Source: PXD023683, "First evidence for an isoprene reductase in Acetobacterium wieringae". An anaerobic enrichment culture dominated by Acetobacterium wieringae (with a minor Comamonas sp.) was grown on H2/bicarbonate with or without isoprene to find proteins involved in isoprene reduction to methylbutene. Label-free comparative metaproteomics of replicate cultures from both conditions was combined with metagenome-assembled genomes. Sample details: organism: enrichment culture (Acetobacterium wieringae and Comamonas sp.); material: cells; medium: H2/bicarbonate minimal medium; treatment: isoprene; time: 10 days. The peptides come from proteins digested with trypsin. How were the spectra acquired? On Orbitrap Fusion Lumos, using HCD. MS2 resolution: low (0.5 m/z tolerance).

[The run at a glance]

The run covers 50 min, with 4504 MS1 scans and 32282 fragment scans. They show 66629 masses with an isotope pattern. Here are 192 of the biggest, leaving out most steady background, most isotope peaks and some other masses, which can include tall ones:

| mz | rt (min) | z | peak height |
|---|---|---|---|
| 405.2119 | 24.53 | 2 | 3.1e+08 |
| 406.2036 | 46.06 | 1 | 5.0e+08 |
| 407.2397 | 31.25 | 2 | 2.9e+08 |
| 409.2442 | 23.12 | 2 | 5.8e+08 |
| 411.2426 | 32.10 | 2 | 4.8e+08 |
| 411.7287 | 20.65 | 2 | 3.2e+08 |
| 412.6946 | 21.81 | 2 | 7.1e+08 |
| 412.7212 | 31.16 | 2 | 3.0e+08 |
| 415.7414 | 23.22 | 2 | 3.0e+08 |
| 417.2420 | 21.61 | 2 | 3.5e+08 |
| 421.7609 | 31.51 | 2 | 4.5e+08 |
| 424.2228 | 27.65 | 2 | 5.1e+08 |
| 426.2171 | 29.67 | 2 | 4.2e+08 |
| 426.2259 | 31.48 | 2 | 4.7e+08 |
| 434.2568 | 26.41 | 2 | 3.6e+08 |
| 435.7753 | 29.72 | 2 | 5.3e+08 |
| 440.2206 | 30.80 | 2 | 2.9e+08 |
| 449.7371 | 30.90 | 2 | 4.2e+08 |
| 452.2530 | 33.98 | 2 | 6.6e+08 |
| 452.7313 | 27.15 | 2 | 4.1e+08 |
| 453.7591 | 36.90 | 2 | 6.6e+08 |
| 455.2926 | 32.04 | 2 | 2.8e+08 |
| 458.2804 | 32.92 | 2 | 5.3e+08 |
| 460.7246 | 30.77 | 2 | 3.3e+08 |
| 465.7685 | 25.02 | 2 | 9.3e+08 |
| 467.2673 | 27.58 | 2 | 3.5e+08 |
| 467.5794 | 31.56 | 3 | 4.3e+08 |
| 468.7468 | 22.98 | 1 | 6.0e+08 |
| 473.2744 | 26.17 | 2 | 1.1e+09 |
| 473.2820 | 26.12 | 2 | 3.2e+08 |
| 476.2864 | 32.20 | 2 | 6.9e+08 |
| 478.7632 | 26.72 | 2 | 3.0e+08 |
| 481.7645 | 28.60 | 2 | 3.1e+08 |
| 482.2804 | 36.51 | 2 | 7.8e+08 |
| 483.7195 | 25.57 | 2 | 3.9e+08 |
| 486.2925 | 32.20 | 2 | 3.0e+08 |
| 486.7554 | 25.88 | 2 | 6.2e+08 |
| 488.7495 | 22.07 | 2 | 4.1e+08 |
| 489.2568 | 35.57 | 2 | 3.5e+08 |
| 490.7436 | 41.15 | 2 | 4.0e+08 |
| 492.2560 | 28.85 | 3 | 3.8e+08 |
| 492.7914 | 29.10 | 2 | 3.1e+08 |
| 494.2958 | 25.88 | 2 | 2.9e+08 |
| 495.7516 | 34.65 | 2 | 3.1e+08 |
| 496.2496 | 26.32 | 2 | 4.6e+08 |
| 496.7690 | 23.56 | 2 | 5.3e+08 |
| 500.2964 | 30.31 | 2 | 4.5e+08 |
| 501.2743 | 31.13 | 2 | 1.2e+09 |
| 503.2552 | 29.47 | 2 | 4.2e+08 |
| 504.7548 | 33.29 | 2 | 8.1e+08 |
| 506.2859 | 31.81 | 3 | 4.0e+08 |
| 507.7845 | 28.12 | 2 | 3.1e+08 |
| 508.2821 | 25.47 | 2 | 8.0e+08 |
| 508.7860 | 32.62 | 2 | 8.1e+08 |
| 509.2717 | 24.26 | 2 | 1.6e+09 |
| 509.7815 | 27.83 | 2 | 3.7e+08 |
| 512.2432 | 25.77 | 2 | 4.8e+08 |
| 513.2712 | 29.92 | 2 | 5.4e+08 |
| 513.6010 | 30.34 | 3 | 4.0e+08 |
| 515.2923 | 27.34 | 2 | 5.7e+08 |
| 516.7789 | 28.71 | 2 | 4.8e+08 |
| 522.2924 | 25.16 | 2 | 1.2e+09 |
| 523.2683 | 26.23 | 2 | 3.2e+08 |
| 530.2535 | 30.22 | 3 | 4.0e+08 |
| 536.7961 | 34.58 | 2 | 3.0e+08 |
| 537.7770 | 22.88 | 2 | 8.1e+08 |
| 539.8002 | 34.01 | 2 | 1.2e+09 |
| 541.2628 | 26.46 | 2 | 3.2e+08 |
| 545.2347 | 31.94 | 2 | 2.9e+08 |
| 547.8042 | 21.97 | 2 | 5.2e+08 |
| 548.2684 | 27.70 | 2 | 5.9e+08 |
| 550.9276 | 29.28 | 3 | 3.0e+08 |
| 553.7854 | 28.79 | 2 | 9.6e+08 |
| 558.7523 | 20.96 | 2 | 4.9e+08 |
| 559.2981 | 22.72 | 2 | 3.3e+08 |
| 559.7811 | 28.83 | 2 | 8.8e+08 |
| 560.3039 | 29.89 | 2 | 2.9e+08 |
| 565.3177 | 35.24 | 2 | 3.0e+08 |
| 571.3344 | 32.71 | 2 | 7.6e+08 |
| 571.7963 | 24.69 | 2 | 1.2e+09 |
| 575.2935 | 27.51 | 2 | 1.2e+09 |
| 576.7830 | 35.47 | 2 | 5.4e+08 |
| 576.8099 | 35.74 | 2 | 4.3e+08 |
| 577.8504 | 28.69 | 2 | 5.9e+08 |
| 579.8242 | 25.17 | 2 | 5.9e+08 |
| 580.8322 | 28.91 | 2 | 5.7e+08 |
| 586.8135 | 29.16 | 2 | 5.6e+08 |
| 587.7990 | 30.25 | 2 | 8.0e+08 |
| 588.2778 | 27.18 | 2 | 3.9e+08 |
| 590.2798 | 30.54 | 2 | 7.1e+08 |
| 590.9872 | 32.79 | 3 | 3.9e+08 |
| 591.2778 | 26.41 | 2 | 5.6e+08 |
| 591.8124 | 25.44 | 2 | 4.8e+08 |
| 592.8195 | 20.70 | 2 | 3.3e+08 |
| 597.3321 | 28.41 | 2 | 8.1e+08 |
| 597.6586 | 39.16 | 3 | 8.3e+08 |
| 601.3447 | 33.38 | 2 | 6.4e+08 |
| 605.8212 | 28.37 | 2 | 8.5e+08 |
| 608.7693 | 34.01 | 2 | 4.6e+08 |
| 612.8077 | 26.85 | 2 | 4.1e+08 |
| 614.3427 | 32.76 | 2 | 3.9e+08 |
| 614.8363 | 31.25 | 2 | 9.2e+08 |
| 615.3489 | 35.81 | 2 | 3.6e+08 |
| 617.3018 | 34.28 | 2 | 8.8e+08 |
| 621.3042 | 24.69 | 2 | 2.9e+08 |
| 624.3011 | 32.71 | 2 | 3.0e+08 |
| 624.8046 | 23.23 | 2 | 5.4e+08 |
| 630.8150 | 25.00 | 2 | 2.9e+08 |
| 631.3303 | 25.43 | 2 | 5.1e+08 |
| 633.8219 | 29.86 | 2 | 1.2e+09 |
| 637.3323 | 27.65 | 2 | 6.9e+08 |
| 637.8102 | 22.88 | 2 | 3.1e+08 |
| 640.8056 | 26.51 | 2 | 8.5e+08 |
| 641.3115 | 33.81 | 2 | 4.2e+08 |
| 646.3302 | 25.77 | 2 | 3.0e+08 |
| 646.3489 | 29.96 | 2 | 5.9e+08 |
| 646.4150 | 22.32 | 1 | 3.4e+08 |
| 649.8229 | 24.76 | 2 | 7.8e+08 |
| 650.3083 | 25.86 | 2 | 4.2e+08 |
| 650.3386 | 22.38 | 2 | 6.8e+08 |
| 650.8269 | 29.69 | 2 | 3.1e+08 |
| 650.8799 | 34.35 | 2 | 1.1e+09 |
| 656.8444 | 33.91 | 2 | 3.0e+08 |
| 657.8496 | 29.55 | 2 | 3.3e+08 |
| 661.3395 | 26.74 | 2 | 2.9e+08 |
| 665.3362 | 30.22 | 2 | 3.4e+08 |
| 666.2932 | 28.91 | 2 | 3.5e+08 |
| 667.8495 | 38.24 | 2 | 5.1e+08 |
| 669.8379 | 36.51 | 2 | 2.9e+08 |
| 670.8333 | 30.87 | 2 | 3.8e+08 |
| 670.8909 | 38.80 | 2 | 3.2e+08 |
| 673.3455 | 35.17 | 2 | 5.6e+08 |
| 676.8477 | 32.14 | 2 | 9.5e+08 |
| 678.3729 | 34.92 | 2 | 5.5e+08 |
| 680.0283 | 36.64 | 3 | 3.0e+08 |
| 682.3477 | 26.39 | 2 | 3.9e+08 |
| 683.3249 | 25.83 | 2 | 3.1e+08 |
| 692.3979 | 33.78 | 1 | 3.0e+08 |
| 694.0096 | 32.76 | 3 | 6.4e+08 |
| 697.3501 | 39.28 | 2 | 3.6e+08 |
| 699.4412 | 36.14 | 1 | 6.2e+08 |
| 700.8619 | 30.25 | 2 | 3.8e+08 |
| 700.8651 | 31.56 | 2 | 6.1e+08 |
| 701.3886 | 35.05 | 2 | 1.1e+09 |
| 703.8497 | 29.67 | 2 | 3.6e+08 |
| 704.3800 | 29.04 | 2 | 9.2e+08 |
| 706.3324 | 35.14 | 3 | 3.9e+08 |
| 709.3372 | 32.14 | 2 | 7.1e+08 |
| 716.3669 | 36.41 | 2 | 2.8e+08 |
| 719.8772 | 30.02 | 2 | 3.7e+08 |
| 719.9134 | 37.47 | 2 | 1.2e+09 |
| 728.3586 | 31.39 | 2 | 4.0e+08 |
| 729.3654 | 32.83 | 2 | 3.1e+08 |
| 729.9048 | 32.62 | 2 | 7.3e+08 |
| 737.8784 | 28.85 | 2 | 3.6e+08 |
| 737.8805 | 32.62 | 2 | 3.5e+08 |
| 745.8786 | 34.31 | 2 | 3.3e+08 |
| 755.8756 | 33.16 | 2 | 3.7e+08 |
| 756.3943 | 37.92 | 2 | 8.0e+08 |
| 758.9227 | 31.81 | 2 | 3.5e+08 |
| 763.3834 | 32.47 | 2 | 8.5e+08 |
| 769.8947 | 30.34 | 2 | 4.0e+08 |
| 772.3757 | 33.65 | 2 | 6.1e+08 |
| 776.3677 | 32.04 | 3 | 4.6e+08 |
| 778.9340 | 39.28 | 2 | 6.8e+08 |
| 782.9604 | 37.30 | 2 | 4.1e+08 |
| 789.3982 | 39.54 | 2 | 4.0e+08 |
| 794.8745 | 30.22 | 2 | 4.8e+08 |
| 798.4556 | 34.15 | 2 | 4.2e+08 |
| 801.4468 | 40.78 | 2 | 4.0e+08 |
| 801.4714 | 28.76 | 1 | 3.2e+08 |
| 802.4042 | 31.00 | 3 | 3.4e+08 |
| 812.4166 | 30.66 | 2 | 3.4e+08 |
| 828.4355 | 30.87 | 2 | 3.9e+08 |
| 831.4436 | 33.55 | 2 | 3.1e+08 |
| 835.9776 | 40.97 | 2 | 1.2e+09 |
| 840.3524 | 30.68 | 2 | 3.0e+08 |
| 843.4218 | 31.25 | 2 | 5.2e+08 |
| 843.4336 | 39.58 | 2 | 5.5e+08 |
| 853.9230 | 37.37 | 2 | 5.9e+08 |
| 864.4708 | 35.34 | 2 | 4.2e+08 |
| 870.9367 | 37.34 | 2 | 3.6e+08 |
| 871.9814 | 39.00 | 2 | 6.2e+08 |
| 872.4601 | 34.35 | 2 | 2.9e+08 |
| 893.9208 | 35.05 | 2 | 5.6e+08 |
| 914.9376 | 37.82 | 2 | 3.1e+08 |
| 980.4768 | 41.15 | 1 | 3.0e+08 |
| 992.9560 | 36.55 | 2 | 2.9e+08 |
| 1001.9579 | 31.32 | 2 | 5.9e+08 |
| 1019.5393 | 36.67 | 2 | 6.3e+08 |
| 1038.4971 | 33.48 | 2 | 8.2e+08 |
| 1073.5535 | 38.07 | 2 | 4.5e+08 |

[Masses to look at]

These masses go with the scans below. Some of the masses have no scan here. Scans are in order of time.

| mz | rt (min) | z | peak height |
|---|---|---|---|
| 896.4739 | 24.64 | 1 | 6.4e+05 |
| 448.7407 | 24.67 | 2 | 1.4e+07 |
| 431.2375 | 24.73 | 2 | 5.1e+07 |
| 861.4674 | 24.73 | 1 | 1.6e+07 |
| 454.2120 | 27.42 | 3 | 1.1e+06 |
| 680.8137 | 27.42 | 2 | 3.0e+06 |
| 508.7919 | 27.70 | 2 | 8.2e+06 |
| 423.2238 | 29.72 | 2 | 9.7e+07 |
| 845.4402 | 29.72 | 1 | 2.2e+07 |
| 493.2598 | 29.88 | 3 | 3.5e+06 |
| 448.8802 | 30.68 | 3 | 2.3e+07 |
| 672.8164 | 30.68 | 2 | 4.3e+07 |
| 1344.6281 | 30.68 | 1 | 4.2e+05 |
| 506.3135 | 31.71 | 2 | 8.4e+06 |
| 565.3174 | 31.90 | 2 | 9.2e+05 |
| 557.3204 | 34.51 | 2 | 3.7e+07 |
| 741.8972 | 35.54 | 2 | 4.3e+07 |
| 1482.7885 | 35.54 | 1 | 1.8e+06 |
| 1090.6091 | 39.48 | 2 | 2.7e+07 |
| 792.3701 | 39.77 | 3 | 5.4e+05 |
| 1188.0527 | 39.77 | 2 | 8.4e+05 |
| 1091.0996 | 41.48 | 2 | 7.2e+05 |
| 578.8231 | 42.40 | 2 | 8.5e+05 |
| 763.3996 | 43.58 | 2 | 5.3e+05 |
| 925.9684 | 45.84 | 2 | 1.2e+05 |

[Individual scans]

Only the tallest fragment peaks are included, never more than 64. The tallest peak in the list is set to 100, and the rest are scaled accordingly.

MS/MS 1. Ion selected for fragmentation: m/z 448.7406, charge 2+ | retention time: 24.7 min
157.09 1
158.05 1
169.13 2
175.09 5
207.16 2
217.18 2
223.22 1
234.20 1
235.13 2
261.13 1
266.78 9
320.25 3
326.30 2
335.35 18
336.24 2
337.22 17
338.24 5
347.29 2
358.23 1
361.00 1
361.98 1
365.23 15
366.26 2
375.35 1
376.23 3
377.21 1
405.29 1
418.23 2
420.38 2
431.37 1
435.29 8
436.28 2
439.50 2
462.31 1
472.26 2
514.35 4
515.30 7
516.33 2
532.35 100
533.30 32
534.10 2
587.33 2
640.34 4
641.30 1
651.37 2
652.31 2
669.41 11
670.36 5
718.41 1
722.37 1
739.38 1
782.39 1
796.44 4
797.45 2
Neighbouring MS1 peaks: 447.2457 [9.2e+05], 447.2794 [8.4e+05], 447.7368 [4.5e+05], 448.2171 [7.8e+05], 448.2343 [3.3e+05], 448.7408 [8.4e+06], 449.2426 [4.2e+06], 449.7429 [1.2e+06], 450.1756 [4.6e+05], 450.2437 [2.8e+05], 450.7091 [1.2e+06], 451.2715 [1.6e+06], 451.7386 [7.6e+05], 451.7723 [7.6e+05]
Fragment ions:
mz,ion
175.09,y1
338.24,y2
435.29,y3
532.35,y4
266.78,y4^2
669.41,y5
335.35,y5^2
365.23,b4
320.25,y2-H2O
418.23,y3-NH3
514.35,y4-H2O
515.30,y4-NH3
651.37,y5-H2O
337.22,a4
366.26,b4 13C
436.28,y3 13C
516.33,y4-NH3 13C
533.30,y4 13C
670.36,y5 13C
Candidates:
1) GGIHPPYR: 0.99

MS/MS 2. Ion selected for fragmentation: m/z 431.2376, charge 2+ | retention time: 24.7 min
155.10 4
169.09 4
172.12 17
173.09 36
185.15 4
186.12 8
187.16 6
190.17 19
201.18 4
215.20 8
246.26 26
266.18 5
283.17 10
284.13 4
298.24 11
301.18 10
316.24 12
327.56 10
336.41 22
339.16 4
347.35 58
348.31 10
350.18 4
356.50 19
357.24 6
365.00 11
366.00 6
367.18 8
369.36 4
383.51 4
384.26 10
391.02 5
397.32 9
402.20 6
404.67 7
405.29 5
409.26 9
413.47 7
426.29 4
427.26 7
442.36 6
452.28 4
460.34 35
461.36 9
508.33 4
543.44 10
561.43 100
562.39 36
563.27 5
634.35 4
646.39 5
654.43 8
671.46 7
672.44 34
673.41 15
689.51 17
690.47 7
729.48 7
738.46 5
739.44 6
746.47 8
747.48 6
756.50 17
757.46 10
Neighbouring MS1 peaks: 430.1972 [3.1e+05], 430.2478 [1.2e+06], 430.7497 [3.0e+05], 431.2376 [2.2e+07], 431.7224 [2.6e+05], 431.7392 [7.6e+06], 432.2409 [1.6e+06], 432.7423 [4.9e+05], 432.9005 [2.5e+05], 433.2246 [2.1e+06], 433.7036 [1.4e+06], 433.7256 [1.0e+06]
Fragment ions:
mz,ion
246.26,y2
347.35,y3
460.34,y4
561.43,y5
689.51,y6
746.47,y7
173.09,b2
301.18,b3
402.20,b4
442.36,y4-H2O
543.44,y5-H2O
671.46,y6-H2O
672.44,y6-NH3
336.41,y6-H2O^2
729.48,y7-NH3
155.10,b2-H2O
283.17,b3-H2O
384.26,b4-H2O
461.36,y4 13C
562.39,y5 13C
673.41,y6-NH3 13C
690.47,y6 13C
Candidates:
1) DGQTLTVK: 0.95

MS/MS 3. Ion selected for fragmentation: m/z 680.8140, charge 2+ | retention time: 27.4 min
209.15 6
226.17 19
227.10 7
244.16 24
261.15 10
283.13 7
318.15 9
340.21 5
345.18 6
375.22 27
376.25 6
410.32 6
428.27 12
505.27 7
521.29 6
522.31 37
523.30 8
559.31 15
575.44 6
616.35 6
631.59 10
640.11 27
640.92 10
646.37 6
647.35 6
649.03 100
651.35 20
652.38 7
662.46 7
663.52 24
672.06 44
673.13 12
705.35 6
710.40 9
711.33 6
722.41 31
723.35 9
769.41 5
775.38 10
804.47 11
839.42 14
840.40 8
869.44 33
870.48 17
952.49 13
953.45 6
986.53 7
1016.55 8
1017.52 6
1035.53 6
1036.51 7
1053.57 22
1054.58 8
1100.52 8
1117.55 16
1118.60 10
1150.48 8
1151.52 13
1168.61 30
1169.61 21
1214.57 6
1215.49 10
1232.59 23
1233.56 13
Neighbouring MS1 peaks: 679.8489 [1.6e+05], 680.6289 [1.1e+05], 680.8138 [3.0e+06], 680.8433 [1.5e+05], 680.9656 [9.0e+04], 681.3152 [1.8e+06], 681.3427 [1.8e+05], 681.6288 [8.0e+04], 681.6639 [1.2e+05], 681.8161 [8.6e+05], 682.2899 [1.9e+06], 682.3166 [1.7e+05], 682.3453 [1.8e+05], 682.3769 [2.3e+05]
Fragment ions:
mz,ion
261.15,y2
318.15,y3
375.22,y4
522.31,y5
651.35,y6
722.41,y7
869.44,y8
1016.55,y9
1117.55,y10
559.31,y10^2
1232.59,y11
244.16,b2
345.18,b3
710.40,b6
839.42,b7
986.53,b8
505.27,y5-NH3
705.35,y7-NH3
1215.49,y11-NH3
226.17,b2-H2O
672.06,precursor-H2O^2
376.25,y4 13C
523.30,y5 13C
652.38,y6 13C
723.35,y7 13C
840.40,b7 13C
870.48,y8 13C
1017.52,y9 13C
1118.60,y10 13C
1233.56,y11 13C
Candidates:
1) KDTM[Oxidation]FAEFGGNK: 0.99

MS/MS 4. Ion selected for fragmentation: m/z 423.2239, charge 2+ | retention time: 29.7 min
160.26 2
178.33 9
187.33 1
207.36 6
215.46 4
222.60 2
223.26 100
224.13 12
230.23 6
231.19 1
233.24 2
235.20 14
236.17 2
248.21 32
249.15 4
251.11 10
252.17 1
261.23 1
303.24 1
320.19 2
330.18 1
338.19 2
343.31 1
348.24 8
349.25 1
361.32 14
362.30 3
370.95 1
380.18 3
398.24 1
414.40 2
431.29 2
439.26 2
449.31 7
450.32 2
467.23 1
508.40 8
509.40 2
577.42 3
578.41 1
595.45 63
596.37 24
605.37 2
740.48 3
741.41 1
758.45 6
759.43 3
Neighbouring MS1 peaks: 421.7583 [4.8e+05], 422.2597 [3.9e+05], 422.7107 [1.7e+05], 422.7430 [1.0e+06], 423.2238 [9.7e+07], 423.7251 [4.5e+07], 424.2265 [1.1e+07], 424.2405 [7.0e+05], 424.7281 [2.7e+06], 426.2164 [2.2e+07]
Fragment ions:
mz,ion
248.21,y2
361.32,y3
508.40,y4
595.45,y5
758.45,y6
251.11,b2
230.23,y2-H2O
577.42,y5-H2O
740.48,y6-H2O
320.19,b3-H2O
223.26,a2
362.30,y3 13C
509.40,y4 13C
596.37,y5 13C
759.43,y6 13C
Candidates:
1) SYSFITK: 0.99

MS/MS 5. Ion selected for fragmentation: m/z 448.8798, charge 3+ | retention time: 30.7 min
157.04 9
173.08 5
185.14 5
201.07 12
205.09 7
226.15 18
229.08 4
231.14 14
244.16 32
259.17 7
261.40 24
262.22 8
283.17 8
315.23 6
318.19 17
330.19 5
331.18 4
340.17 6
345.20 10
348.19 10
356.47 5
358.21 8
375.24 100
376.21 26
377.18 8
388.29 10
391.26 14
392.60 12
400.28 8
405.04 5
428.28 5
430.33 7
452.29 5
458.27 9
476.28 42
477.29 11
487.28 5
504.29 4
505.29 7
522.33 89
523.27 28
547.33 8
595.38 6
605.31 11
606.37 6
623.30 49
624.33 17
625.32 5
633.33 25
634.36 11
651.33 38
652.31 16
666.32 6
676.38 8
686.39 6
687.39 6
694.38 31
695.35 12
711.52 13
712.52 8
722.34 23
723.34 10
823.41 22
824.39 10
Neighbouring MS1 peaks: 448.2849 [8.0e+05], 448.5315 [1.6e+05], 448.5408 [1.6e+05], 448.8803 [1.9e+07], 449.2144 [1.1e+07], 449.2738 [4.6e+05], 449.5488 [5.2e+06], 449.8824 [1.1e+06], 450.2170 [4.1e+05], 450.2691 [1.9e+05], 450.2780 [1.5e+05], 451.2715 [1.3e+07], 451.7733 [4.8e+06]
Relative to scan 3, the neutral mass is about 16.00 Da lighter. Shared peaks include scan 3's b2, b3, y3, y4, y5, y6 and y7. Shifted by that mass: scan 3's b6 to 694.38, b7 to 823.41.
Fragment ions:
mz,ion
318.19,y3
375.24,y4
522.33,y5
651.33,y6
722.34,y7
244.16,b2
345.20,b3
173.08,b3^2
476.28,b4
623.30,b5
694.38,b6
823.41,b7
358.21,y4-NH3
504.29,y5-H2O
633.33,y6-H2O
226.15,b2-H2O
458.27,b4-H2O
605.31,b5-H2O
676.38,b6-H2O
376.21,y4 13C
477.29,b4 13C
523.27,y5 13C
624.33,b5 13C
634.36,y6-H2O 13C
652.31,y6 13C
695.35,b6 13C
723.34,y7 13C
824.39,b7 13C
Candidates:
1) KDTMFAEFGGNK: 0.99

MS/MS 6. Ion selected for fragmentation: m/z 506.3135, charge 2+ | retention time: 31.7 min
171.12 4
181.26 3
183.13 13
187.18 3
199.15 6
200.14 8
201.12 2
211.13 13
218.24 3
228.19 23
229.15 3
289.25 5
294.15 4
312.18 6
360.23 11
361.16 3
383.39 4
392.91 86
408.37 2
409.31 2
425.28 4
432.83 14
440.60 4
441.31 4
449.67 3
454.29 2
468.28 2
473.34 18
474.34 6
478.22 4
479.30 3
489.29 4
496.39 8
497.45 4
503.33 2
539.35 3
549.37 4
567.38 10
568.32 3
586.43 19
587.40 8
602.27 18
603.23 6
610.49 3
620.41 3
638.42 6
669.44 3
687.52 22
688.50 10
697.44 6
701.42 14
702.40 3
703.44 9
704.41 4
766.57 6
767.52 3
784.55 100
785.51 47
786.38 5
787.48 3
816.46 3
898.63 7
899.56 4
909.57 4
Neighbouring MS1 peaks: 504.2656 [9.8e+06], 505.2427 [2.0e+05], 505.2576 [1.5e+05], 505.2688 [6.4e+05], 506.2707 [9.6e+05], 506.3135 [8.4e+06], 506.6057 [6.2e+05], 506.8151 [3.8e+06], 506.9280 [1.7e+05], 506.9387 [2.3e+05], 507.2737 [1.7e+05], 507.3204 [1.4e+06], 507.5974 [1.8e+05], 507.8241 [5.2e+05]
Fragment ions:
mz,ion
218.24,y2
289.25,y3
360.23,y4
473.34,y5
586.43,y6
687.52,y7
784.55,y8
392.91,y8^2
898.63,y9
228.19,b2
539.35,b5
669.44,y7-H2O
211.13,b2-NH3
408.37,b4-H2O
361.16,y4 13C
474.34,y5 13C
587.40,y6 13C
688.50,y7 13C
785.51,y8 13C
899.56,y9 13C
Candidates:
1) INPTILAAAK: 0.99

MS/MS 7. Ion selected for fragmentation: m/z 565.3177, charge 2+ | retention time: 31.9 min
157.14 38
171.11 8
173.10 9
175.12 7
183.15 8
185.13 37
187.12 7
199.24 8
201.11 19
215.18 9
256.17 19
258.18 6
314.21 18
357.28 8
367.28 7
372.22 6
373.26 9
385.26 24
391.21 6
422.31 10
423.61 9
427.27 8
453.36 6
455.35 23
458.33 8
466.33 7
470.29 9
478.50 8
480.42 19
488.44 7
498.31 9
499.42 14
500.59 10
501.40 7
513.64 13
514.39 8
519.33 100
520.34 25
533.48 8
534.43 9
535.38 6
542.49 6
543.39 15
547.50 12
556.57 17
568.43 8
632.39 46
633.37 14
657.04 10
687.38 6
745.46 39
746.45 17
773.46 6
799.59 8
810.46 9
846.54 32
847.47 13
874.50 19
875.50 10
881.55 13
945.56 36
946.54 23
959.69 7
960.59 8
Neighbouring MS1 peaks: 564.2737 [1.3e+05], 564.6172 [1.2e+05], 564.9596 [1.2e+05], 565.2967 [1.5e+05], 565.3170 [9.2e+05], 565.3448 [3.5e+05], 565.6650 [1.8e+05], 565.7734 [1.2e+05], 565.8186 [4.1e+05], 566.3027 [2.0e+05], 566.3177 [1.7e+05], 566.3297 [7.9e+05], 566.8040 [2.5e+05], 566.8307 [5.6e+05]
Fragment ions:
mz,ion
422.31,y3
519.33,y4
632.39,y5
745.46,y6
373.26,y6^2
874.50,y7
945.56,y8
185.13,b2
256.17,b3
385.26,b4
498.31,b5
258.18,y2-NH3
367.28,b4-H2O
157.14,a2
357.28,a4
470.29,a5
556.57,precursor-H2O^2
520.34,y4 13C
633.37,y5 13C
746.45,y6 13C
875.50,y7 13C
946.54,y8 13C
Candidates:
1) ALAEILPM[Oxidation]QK: 0.99

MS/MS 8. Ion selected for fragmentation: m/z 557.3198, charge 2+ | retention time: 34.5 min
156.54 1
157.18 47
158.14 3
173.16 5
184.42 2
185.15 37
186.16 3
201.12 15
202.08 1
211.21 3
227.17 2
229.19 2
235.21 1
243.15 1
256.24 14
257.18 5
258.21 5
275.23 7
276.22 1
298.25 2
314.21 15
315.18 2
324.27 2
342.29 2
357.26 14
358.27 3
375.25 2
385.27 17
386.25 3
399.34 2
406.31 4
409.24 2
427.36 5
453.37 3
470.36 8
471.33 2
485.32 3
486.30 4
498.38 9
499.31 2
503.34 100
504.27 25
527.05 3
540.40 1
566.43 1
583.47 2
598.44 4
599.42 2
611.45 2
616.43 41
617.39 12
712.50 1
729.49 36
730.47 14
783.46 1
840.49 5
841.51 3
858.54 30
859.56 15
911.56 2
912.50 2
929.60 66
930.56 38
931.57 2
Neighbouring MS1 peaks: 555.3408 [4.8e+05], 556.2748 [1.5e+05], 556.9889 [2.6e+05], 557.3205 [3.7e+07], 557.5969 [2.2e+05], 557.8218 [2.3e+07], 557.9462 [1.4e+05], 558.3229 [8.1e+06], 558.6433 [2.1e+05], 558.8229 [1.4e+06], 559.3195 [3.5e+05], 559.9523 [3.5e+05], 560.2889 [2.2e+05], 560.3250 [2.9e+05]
Against scan 7, the neutral mass is about 16.00 Da lighter. Shared peaks include scan 7's b2, b3, b4 and b5. Moved by the same mass: scan 7's y3 to 406.31, y4 to 503.34, y5 to 616.43, y6 to 729.49, y7 to 858.54.
Fragment ions:
mz,ion
275.23,y2
406.31,y3
503.34,y4
616.43,y5
729.49,y6
858.54,y7
929.60,y8
185.15,b2
256.24,b3
385.27,b4
498.38,b5
611.45,b6
258.21,y2-NH3
485.32,y4-H2O
486.30,y4-NH3
598.44,y5-H2O
840.49,y7-H2O
157.18,a2
357.26,a4
470.36,a5
386.25,b4 13C
499.31,b5 13C
504.27,y4 13C
617.39,y5 13C
730.47,y6 13C
859.56,y7 13C
930.56,y8 13C
Candidates:
1) ALAEILPMQK: 0.99

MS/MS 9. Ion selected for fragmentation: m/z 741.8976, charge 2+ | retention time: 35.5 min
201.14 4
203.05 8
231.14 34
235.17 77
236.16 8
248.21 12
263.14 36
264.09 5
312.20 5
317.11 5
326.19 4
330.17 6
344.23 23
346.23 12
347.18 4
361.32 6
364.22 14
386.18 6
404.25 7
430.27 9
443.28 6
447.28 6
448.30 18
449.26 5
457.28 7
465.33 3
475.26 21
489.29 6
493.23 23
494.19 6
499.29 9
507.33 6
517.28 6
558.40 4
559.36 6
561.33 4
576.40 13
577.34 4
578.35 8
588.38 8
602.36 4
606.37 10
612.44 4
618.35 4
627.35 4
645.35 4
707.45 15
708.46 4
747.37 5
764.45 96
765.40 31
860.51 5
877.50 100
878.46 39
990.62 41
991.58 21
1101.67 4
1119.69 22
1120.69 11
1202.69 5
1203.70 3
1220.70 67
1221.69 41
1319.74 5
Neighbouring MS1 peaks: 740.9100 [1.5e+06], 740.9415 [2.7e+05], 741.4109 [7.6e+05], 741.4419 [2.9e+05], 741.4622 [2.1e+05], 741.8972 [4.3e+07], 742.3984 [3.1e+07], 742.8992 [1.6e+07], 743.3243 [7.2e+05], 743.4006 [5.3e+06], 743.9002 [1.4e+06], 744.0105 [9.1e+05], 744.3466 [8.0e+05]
Fragment ions:
mz,ion
248.21,y2
361.32,y3
448.30,y4
576.40,y5
707.45,y6
764.45,y7
877.50,y8
990.62,y9
1119.69,y10
1220.70,y11
263.14,b2
364.22,b3
493.23,b4
606.37,b5
231.14,y2-NH3
344.23,y3-NH3
558.40,y5-H2O
559.36,y5-NH3
747.37,y7-NH3
860.51,y8-NH3
1101.67,y10-H2O
1202.69,y11-H2O
346.23,b3-H2O
475.26,b4-H2O
588.38,b5-H2O
235.17,a2
465.33,a4
578.35,a5
430.27,y4-H2O or y8-H2O^2
449.26,y4 13C
494.19,b4 13C
577.34,y5 13C
708.46,y6 13C
765.40,y7 13C
878.46,y8 13C
991.58,y9 13C
1120.69,y10 13C
1221.69,y11 13C
Candidates:
1) YVTEIIGMQSITK: 0.99

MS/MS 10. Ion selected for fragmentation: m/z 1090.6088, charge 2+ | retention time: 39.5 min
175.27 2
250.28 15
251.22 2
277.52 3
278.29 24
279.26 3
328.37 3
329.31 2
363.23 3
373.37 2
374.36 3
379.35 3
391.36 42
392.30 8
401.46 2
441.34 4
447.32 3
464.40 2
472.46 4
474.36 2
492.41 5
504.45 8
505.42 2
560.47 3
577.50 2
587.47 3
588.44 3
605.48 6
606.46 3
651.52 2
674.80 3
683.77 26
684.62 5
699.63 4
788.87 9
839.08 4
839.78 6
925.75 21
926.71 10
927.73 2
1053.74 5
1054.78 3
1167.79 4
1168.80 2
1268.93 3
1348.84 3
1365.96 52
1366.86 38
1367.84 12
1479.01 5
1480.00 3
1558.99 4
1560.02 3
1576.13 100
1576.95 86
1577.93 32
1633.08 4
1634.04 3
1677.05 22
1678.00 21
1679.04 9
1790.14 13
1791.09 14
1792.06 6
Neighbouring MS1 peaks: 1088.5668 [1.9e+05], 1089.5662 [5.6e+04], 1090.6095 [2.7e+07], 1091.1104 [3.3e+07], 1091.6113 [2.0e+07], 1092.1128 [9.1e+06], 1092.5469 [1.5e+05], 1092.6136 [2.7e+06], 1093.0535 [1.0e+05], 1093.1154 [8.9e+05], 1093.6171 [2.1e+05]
Fragment ions:
mz,ion
175.27,y1
401.46,y3
472.46,y4
699.63,y6
925.75,y8
1053.74,y9
1167.79,y10
1268.93,y11
1365.96,y12
683.77,y12^2
1479.01,y13
1576.13,y14
788.87,y14^2
1677.05,y15
839.08,y15^2
1790.14,y16
278.29,b2
391.36,b3
504.45,b4
605.48,b5
1348.84,y12-NH3
1558.99,y14-NH3
373.37,b3-H2O
374.36,b3-NH3
587.47,b5-H2O
588.44,b5-NH3
250.28,a2
363.23,a3
577.50,a5
392.30,b3 13C
505.42,b4 13C
606.46,b5 13C
926.71,y8 13C
1054.78,y9 13C
1168.80,y10 13C
1366.86,y12 13C
1480.00,y13 13C
1560.02,y14-NH3 13C
1576.95,y14 13C
1678.00,y15 13C
1791.09,y16 13C
Candidates:
1) NYILTPLPTNQPENIALIR: 0.99

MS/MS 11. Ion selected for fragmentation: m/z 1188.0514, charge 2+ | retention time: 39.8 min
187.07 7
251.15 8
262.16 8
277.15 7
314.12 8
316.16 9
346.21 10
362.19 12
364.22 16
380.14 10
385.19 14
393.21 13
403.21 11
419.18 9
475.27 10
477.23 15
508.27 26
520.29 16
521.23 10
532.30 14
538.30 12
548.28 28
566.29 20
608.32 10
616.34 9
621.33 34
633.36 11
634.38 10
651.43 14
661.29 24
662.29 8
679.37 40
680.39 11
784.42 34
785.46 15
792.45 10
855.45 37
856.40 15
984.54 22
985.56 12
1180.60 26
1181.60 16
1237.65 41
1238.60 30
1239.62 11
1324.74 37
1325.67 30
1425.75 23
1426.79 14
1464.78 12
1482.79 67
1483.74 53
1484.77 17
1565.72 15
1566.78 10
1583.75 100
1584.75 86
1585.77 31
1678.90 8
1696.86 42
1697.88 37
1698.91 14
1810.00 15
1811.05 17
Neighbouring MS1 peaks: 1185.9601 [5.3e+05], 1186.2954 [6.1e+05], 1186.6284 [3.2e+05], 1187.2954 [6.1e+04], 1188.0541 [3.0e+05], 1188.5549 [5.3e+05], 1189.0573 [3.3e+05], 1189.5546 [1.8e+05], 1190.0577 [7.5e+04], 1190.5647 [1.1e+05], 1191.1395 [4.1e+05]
Fragment ions:
mz,ion
262.16,y2
393.21,y3
508.27,y4
621.33,y5
784.42,y6
855.45,y7
984.54,y8
1180.60,y10
1237.65,y11
1324.74,y12
1425.75,y13
1482.79,y14
1583.75,y15
1696.86,y16
1810.00,y17
187.07,b2
316.16,b3
403.21,b4
566.29,b5
679.37,b6
792.45,b7
1464.78,y14-H2O
1565.72,y15-H2O
1678.90,y16-H2O
385.19,b4-H2O
548.28,b5-H2O
661.29,b6-H2O
538.30,a5
651.43,a6
680.39,b6 13C
785.46,y6 13C
856.40,y7 13C
985.56,y8 13C
1181.60,y10 13C
1238.60,y11 13C
1325.67,y12 13C
1426.79,y13 13C
1483.74,y14 13C
1584.75,y15 13C
1697.88,y16 13C
1811.05,y17 13C
Candidates:
1) ADESYLITGTSGPVEAYLDMDK: 0.99

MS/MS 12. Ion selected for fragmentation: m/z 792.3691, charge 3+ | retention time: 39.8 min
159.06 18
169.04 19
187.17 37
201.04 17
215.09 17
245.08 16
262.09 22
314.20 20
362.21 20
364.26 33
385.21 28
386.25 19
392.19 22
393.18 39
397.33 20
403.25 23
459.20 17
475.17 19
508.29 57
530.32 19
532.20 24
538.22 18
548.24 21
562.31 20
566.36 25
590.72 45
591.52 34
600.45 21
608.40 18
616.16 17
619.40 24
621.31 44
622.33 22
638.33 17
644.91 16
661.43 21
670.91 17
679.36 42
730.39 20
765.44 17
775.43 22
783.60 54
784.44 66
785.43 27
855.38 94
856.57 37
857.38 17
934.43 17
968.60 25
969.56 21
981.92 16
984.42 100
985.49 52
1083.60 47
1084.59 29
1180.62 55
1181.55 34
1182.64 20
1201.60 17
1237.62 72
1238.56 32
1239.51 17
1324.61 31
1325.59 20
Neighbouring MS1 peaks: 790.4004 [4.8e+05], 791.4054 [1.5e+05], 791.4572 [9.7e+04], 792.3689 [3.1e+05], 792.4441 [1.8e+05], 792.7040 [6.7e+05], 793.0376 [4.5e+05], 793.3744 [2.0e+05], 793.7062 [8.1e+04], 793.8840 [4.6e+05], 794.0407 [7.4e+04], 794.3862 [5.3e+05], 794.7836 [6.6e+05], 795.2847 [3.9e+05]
Same neutral mass as scan 11, in a different charge state and at about the same time. Shared peaks include scan 11's y4, y5, y6, y7, y8, y10, y11 and y12.
Fragment ions:
mz,ion
262.09,y2
393.18,y3
508.29,y4
621.31,y5
784.44,y6
855.38,y7
984.42,y8
1083.60,y9
1180.62,y10
1237.62,y11
619.40,y11^2
1324.61,y12
187.17,b2
403.25,b4
566.36,b5
679.36,b6
934.43,b18^2
169.04,b2-H2O
385.21,b4-H2O
548.24,b5-H2O
661.43,b6-H2O
538.22,a5
622.33,y5 13C
785.43,y6 13C
856.57,y7 13C
985.49,y8 13C
1084.59,y9 13C
1181.55,y10 13C
1238.56,y11 13C
1325.59,y12 13C
Candidates:
1) ADESYLITGTSGPVEAYLDMDK: 0.99

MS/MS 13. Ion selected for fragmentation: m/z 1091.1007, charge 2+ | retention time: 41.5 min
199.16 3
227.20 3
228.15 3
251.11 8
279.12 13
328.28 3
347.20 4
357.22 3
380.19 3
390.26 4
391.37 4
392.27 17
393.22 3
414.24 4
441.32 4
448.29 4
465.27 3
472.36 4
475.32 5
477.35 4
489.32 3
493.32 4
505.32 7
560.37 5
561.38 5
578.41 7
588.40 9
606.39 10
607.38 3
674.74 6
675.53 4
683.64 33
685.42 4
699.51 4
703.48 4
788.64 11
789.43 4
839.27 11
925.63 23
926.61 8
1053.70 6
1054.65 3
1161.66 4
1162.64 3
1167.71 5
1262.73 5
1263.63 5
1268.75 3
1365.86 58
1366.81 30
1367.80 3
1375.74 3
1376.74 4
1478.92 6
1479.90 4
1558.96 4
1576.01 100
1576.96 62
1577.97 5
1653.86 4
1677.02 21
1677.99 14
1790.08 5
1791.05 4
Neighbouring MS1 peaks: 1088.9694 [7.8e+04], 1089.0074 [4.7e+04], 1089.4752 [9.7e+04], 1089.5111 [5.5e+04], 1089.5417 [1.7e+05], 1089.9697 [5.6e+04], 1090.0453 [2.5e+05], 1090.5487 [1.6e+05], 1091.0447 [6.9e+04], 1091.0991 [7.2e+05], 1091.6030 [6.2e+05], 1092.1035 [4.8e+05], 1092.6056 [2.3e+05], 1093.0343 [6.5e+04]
Against scan 10, the neutral mass is about 0.98 Da heavier. Shared peaks include scan 10's y12, y12^2, y13, y14, y14^2, y15, y15^2 and y16.
Fragment ions:
mz,ion
472.36,y4
699.51,y6
925.63,y8
1053.70,y9
1167.71,y10
1268.75,y11
1365.86,y12
683.64,y12^2
1478.92,y13
1576.01,y14
788.64,y14^2
1677.02,y15
839.27,y15^2
1790.08,y16
279.12,b2
392.27,b3
505.32,b4
606.39,b5
703.48,b6
1558.96,y14-NH3
588.40,b5-H2O
685.42,b6-H2O
251.11,a2
477.35,a4
578.41,a5
393.22,b3 13C
607.38,b5 13C
926.61,y8 13C
1054.65,y9 13C
1366.81,y12 13C
1479.90,y13 13C
1576.96,y14 13C
1677.99,y15 13C
1791.05,y16 13C
Candidates:
1) N[Deamidated]YILTPLPTNQPENIALIR: 0.98

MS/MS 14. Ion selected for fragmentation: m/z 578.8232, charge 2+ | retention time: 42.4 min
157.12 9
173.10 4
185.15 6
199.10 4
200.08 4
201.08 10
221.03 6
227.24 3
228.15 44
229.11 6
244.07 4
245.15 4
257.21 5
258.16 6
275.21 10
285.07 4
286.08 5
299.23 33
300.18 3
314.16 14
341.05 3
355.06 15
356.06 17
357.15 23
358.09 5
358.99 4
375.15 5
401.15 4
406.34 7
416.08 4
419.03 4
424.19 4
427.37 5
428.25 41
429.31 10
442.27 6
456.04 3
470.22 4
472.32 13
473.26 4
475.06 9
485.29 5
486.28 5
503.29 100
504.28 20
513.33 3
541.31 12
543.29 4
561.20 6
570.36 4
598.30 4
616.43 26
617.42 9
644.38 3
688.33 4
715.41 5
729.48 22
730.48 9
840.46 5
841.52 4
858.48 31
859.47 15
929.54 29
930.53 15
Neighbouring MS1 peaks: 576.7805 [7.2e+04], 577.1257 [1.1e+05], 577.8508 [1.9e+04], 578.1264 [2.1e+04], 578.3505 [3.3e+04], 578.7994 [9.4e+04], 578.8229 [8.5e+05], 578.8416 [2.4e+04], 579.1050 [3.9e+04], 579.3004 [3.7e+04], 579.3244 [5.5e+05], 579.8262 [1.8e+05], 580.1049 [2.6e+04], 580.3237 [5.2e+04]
Against scan 8, the neutral mass is about 43.01 Da heavier. The peaks in common include that scan's y2, y3, y4, y5, y6, y7 and y8. Moved by the same mass: that scan's b2 to 228.15, b3 to 299.23, b4 to 428.25, b5 to 541.31.
Fragment ions:
mz,ion
275.21,y2
406.34,y3
503.29,y4
616.43,y5
729.48,y6
858.48,y7
929.54,y8
228.15,b2
299.23,b3
428.25,b4
541.31,b5
257.21,y2-H2O
258.16,y2-NH3
485.29,y4-H2O
840.46,y7-H2O
200.08,a2
429.31,b4 13C
504.28,y4 13C
617.42,y5 13C
730.48,y6 13C
859.47,y7 13C
930.53,y8 13C
Candidates:
1) [Carbamyl]-ALAEILPMQK: 0.85
2) another sequence or form: 0.15

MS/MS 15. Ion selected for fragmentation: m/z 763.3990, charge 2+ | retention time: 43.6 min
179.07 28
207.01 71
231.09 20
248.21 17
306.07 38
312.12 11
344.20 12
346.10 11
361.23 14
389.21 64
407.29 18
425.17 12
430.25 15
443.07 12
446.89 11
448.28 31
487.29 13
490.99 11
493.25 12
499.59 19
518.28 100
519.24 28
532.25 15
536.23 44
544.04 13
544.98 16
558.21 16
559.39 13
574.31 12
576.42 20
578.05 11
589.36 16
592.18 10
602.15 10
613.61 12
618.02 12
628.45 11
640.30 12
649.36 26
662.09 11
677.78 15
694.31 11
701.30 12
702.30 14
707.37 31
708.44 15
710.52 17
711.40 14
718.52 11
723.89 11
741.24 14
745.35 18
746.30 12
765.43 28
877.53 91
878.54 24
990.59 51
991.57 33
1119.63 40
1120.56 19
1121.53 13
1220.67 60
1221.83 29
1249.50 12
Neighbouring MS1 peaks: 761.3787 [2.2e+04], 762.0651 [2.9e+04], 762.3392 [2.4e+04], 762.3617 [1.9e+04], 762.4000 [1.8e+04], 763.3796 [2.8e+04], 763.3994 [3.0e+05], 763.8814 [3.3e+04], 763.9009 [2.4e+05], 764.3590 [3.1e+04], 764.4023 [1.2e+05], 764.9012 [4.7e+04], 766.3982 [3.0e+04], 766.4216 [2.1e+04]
Against scan 9, the neutral mass is about 43.00 Da heavier. Shared peaks include scan 9's y3, y4, y5, y6, y8, y9, y10 and y11. Shifted by that mass: that scan's b2 to 306.07, b3 to 407.29, b4 to 536.23, b5 to 649.36.
Fragment ions:
mz,ion
248.21,y2
361.23,y3
448.28,y4
576.42,y5
707.37,y6
877.53,y8
990.59,y9
1119.63,y10
1220.67,y11
207.01,b1
306.07,b2
407.29,b3
536.23,b4
649.36,b5
344.20,y3-NH3
389.21,b3-H2O
518.28,b4-H2O
179.07,a1
430.25,y4-H2O or y8-H2O^2
519.24,b4-H2O 13C
708.44,y6 13C
878.54,y8 13C
991.57,y9 13C
1120.56,y10 13C
1221.83,y11 13C
Candidates:
1) [Carbamyl]-YVTEIIGMQSITK: 0.90

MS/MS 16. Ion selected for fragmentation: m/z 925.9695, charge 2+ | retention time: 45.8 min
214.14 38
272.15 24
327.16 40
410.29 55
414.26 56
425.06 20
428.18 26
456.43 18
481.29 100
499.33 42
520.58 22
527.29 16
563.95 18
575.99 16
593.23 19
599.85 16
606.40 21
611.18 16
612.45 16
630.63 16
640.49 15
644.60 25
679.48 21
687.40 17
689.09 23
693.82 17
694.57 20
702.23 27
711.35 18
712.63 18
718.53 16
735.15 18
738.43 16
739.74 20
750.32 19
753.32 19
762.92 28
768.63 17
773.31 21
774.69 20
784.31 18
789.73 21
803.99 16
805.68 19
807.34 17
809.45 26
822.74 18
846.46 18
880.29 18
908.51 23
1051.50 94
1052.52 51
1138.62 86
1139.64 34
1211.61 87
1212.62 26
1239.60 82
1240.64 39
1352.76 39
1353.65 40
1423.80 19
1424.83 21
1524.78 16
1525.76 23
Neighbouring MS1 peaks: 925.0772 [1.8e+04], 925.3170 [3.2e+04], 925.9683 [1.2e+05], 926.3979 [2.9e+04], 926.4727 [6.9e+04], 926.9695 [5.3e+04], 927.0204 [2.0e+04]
Fragment ions:
mz,ion
272.15,y2
807.34,y6
1051.50,y8
1138.62,y9
1239.60,y10
1352.76,y11
1423.80,y12
712.63,y12^2
1524.78,y13
762.92,y13^2
214.14,b2
327.16,b3
428.18,b4
499.33,b5
612.45,b6
410.29,b4-H2O
481.29,b5-H2O
1052.52,y8 13C
1139.64,y9 13C
1240.64,y10 13C
1353.65,y11 13C
Candidates:
1) [Carbamyl]-AVITALTSPFYNEEPR: 0.85
2) another sequence or form: 0.15

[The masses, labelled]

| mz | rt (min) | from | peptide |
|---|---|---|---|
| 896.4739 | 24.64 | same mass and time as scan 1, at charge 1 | GGIHPPYR |
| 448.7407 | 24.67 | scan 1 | GGIHPPYR |
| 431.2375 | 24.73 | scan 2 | DGQTLTVK |
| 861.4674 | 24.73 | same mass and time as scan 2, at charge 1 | DGQTLTVK |
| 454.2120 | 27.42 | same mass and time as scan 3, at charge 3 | KDTM[Oxidation]FAEFGGNK |
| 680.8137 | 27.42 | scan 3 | KDTM[Oxidation]FAEFGGNK |
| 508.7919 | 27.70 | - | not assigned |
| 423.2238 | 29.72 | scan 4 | SYSFITK |
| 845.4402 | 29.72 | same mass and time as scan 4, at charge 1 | SYSFITK |
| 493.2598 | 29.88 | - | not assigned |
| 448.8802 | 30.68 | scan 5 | KDTMFAEFGGNK |
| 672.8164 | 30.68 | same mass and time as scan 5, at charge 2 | KDTMFAEFGGNK |
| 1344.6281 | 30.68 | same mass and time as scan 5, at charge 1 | KDTMFAEFGGNK |
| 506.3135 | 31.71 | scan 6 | INPTILAAAK |
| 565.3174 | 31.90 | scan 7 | ALAEILPM[Oxidation]QK |
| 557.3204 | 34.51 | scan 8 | ALAEILPMQK |
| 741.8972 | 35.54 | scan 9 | YVTEIIGMQSITK |
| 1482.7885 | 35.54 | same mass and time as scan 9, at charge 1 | YVTEIIGMQSITK |
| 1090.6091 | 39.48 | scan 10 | NYILTPLPTNQPENIALIR |
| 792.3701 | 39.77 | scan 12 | ADESYLITGTSGPVEAYLDMDK |
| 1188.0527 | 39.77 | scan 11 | ADESYLITGTSGPVEAYLDMDK |
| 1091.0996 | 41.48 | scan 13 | N[Deamidated]YILTPLPTNQPENIALIR |
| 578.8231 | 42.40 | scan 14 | [Carbamyl]-ALAEILPMQK |
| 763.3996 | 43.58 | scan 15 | [Carbamyl]-YVTEIIGMQSITK |
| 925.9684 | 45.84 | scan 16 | [Carbamyl]-AVITALTSPFYNEEPR |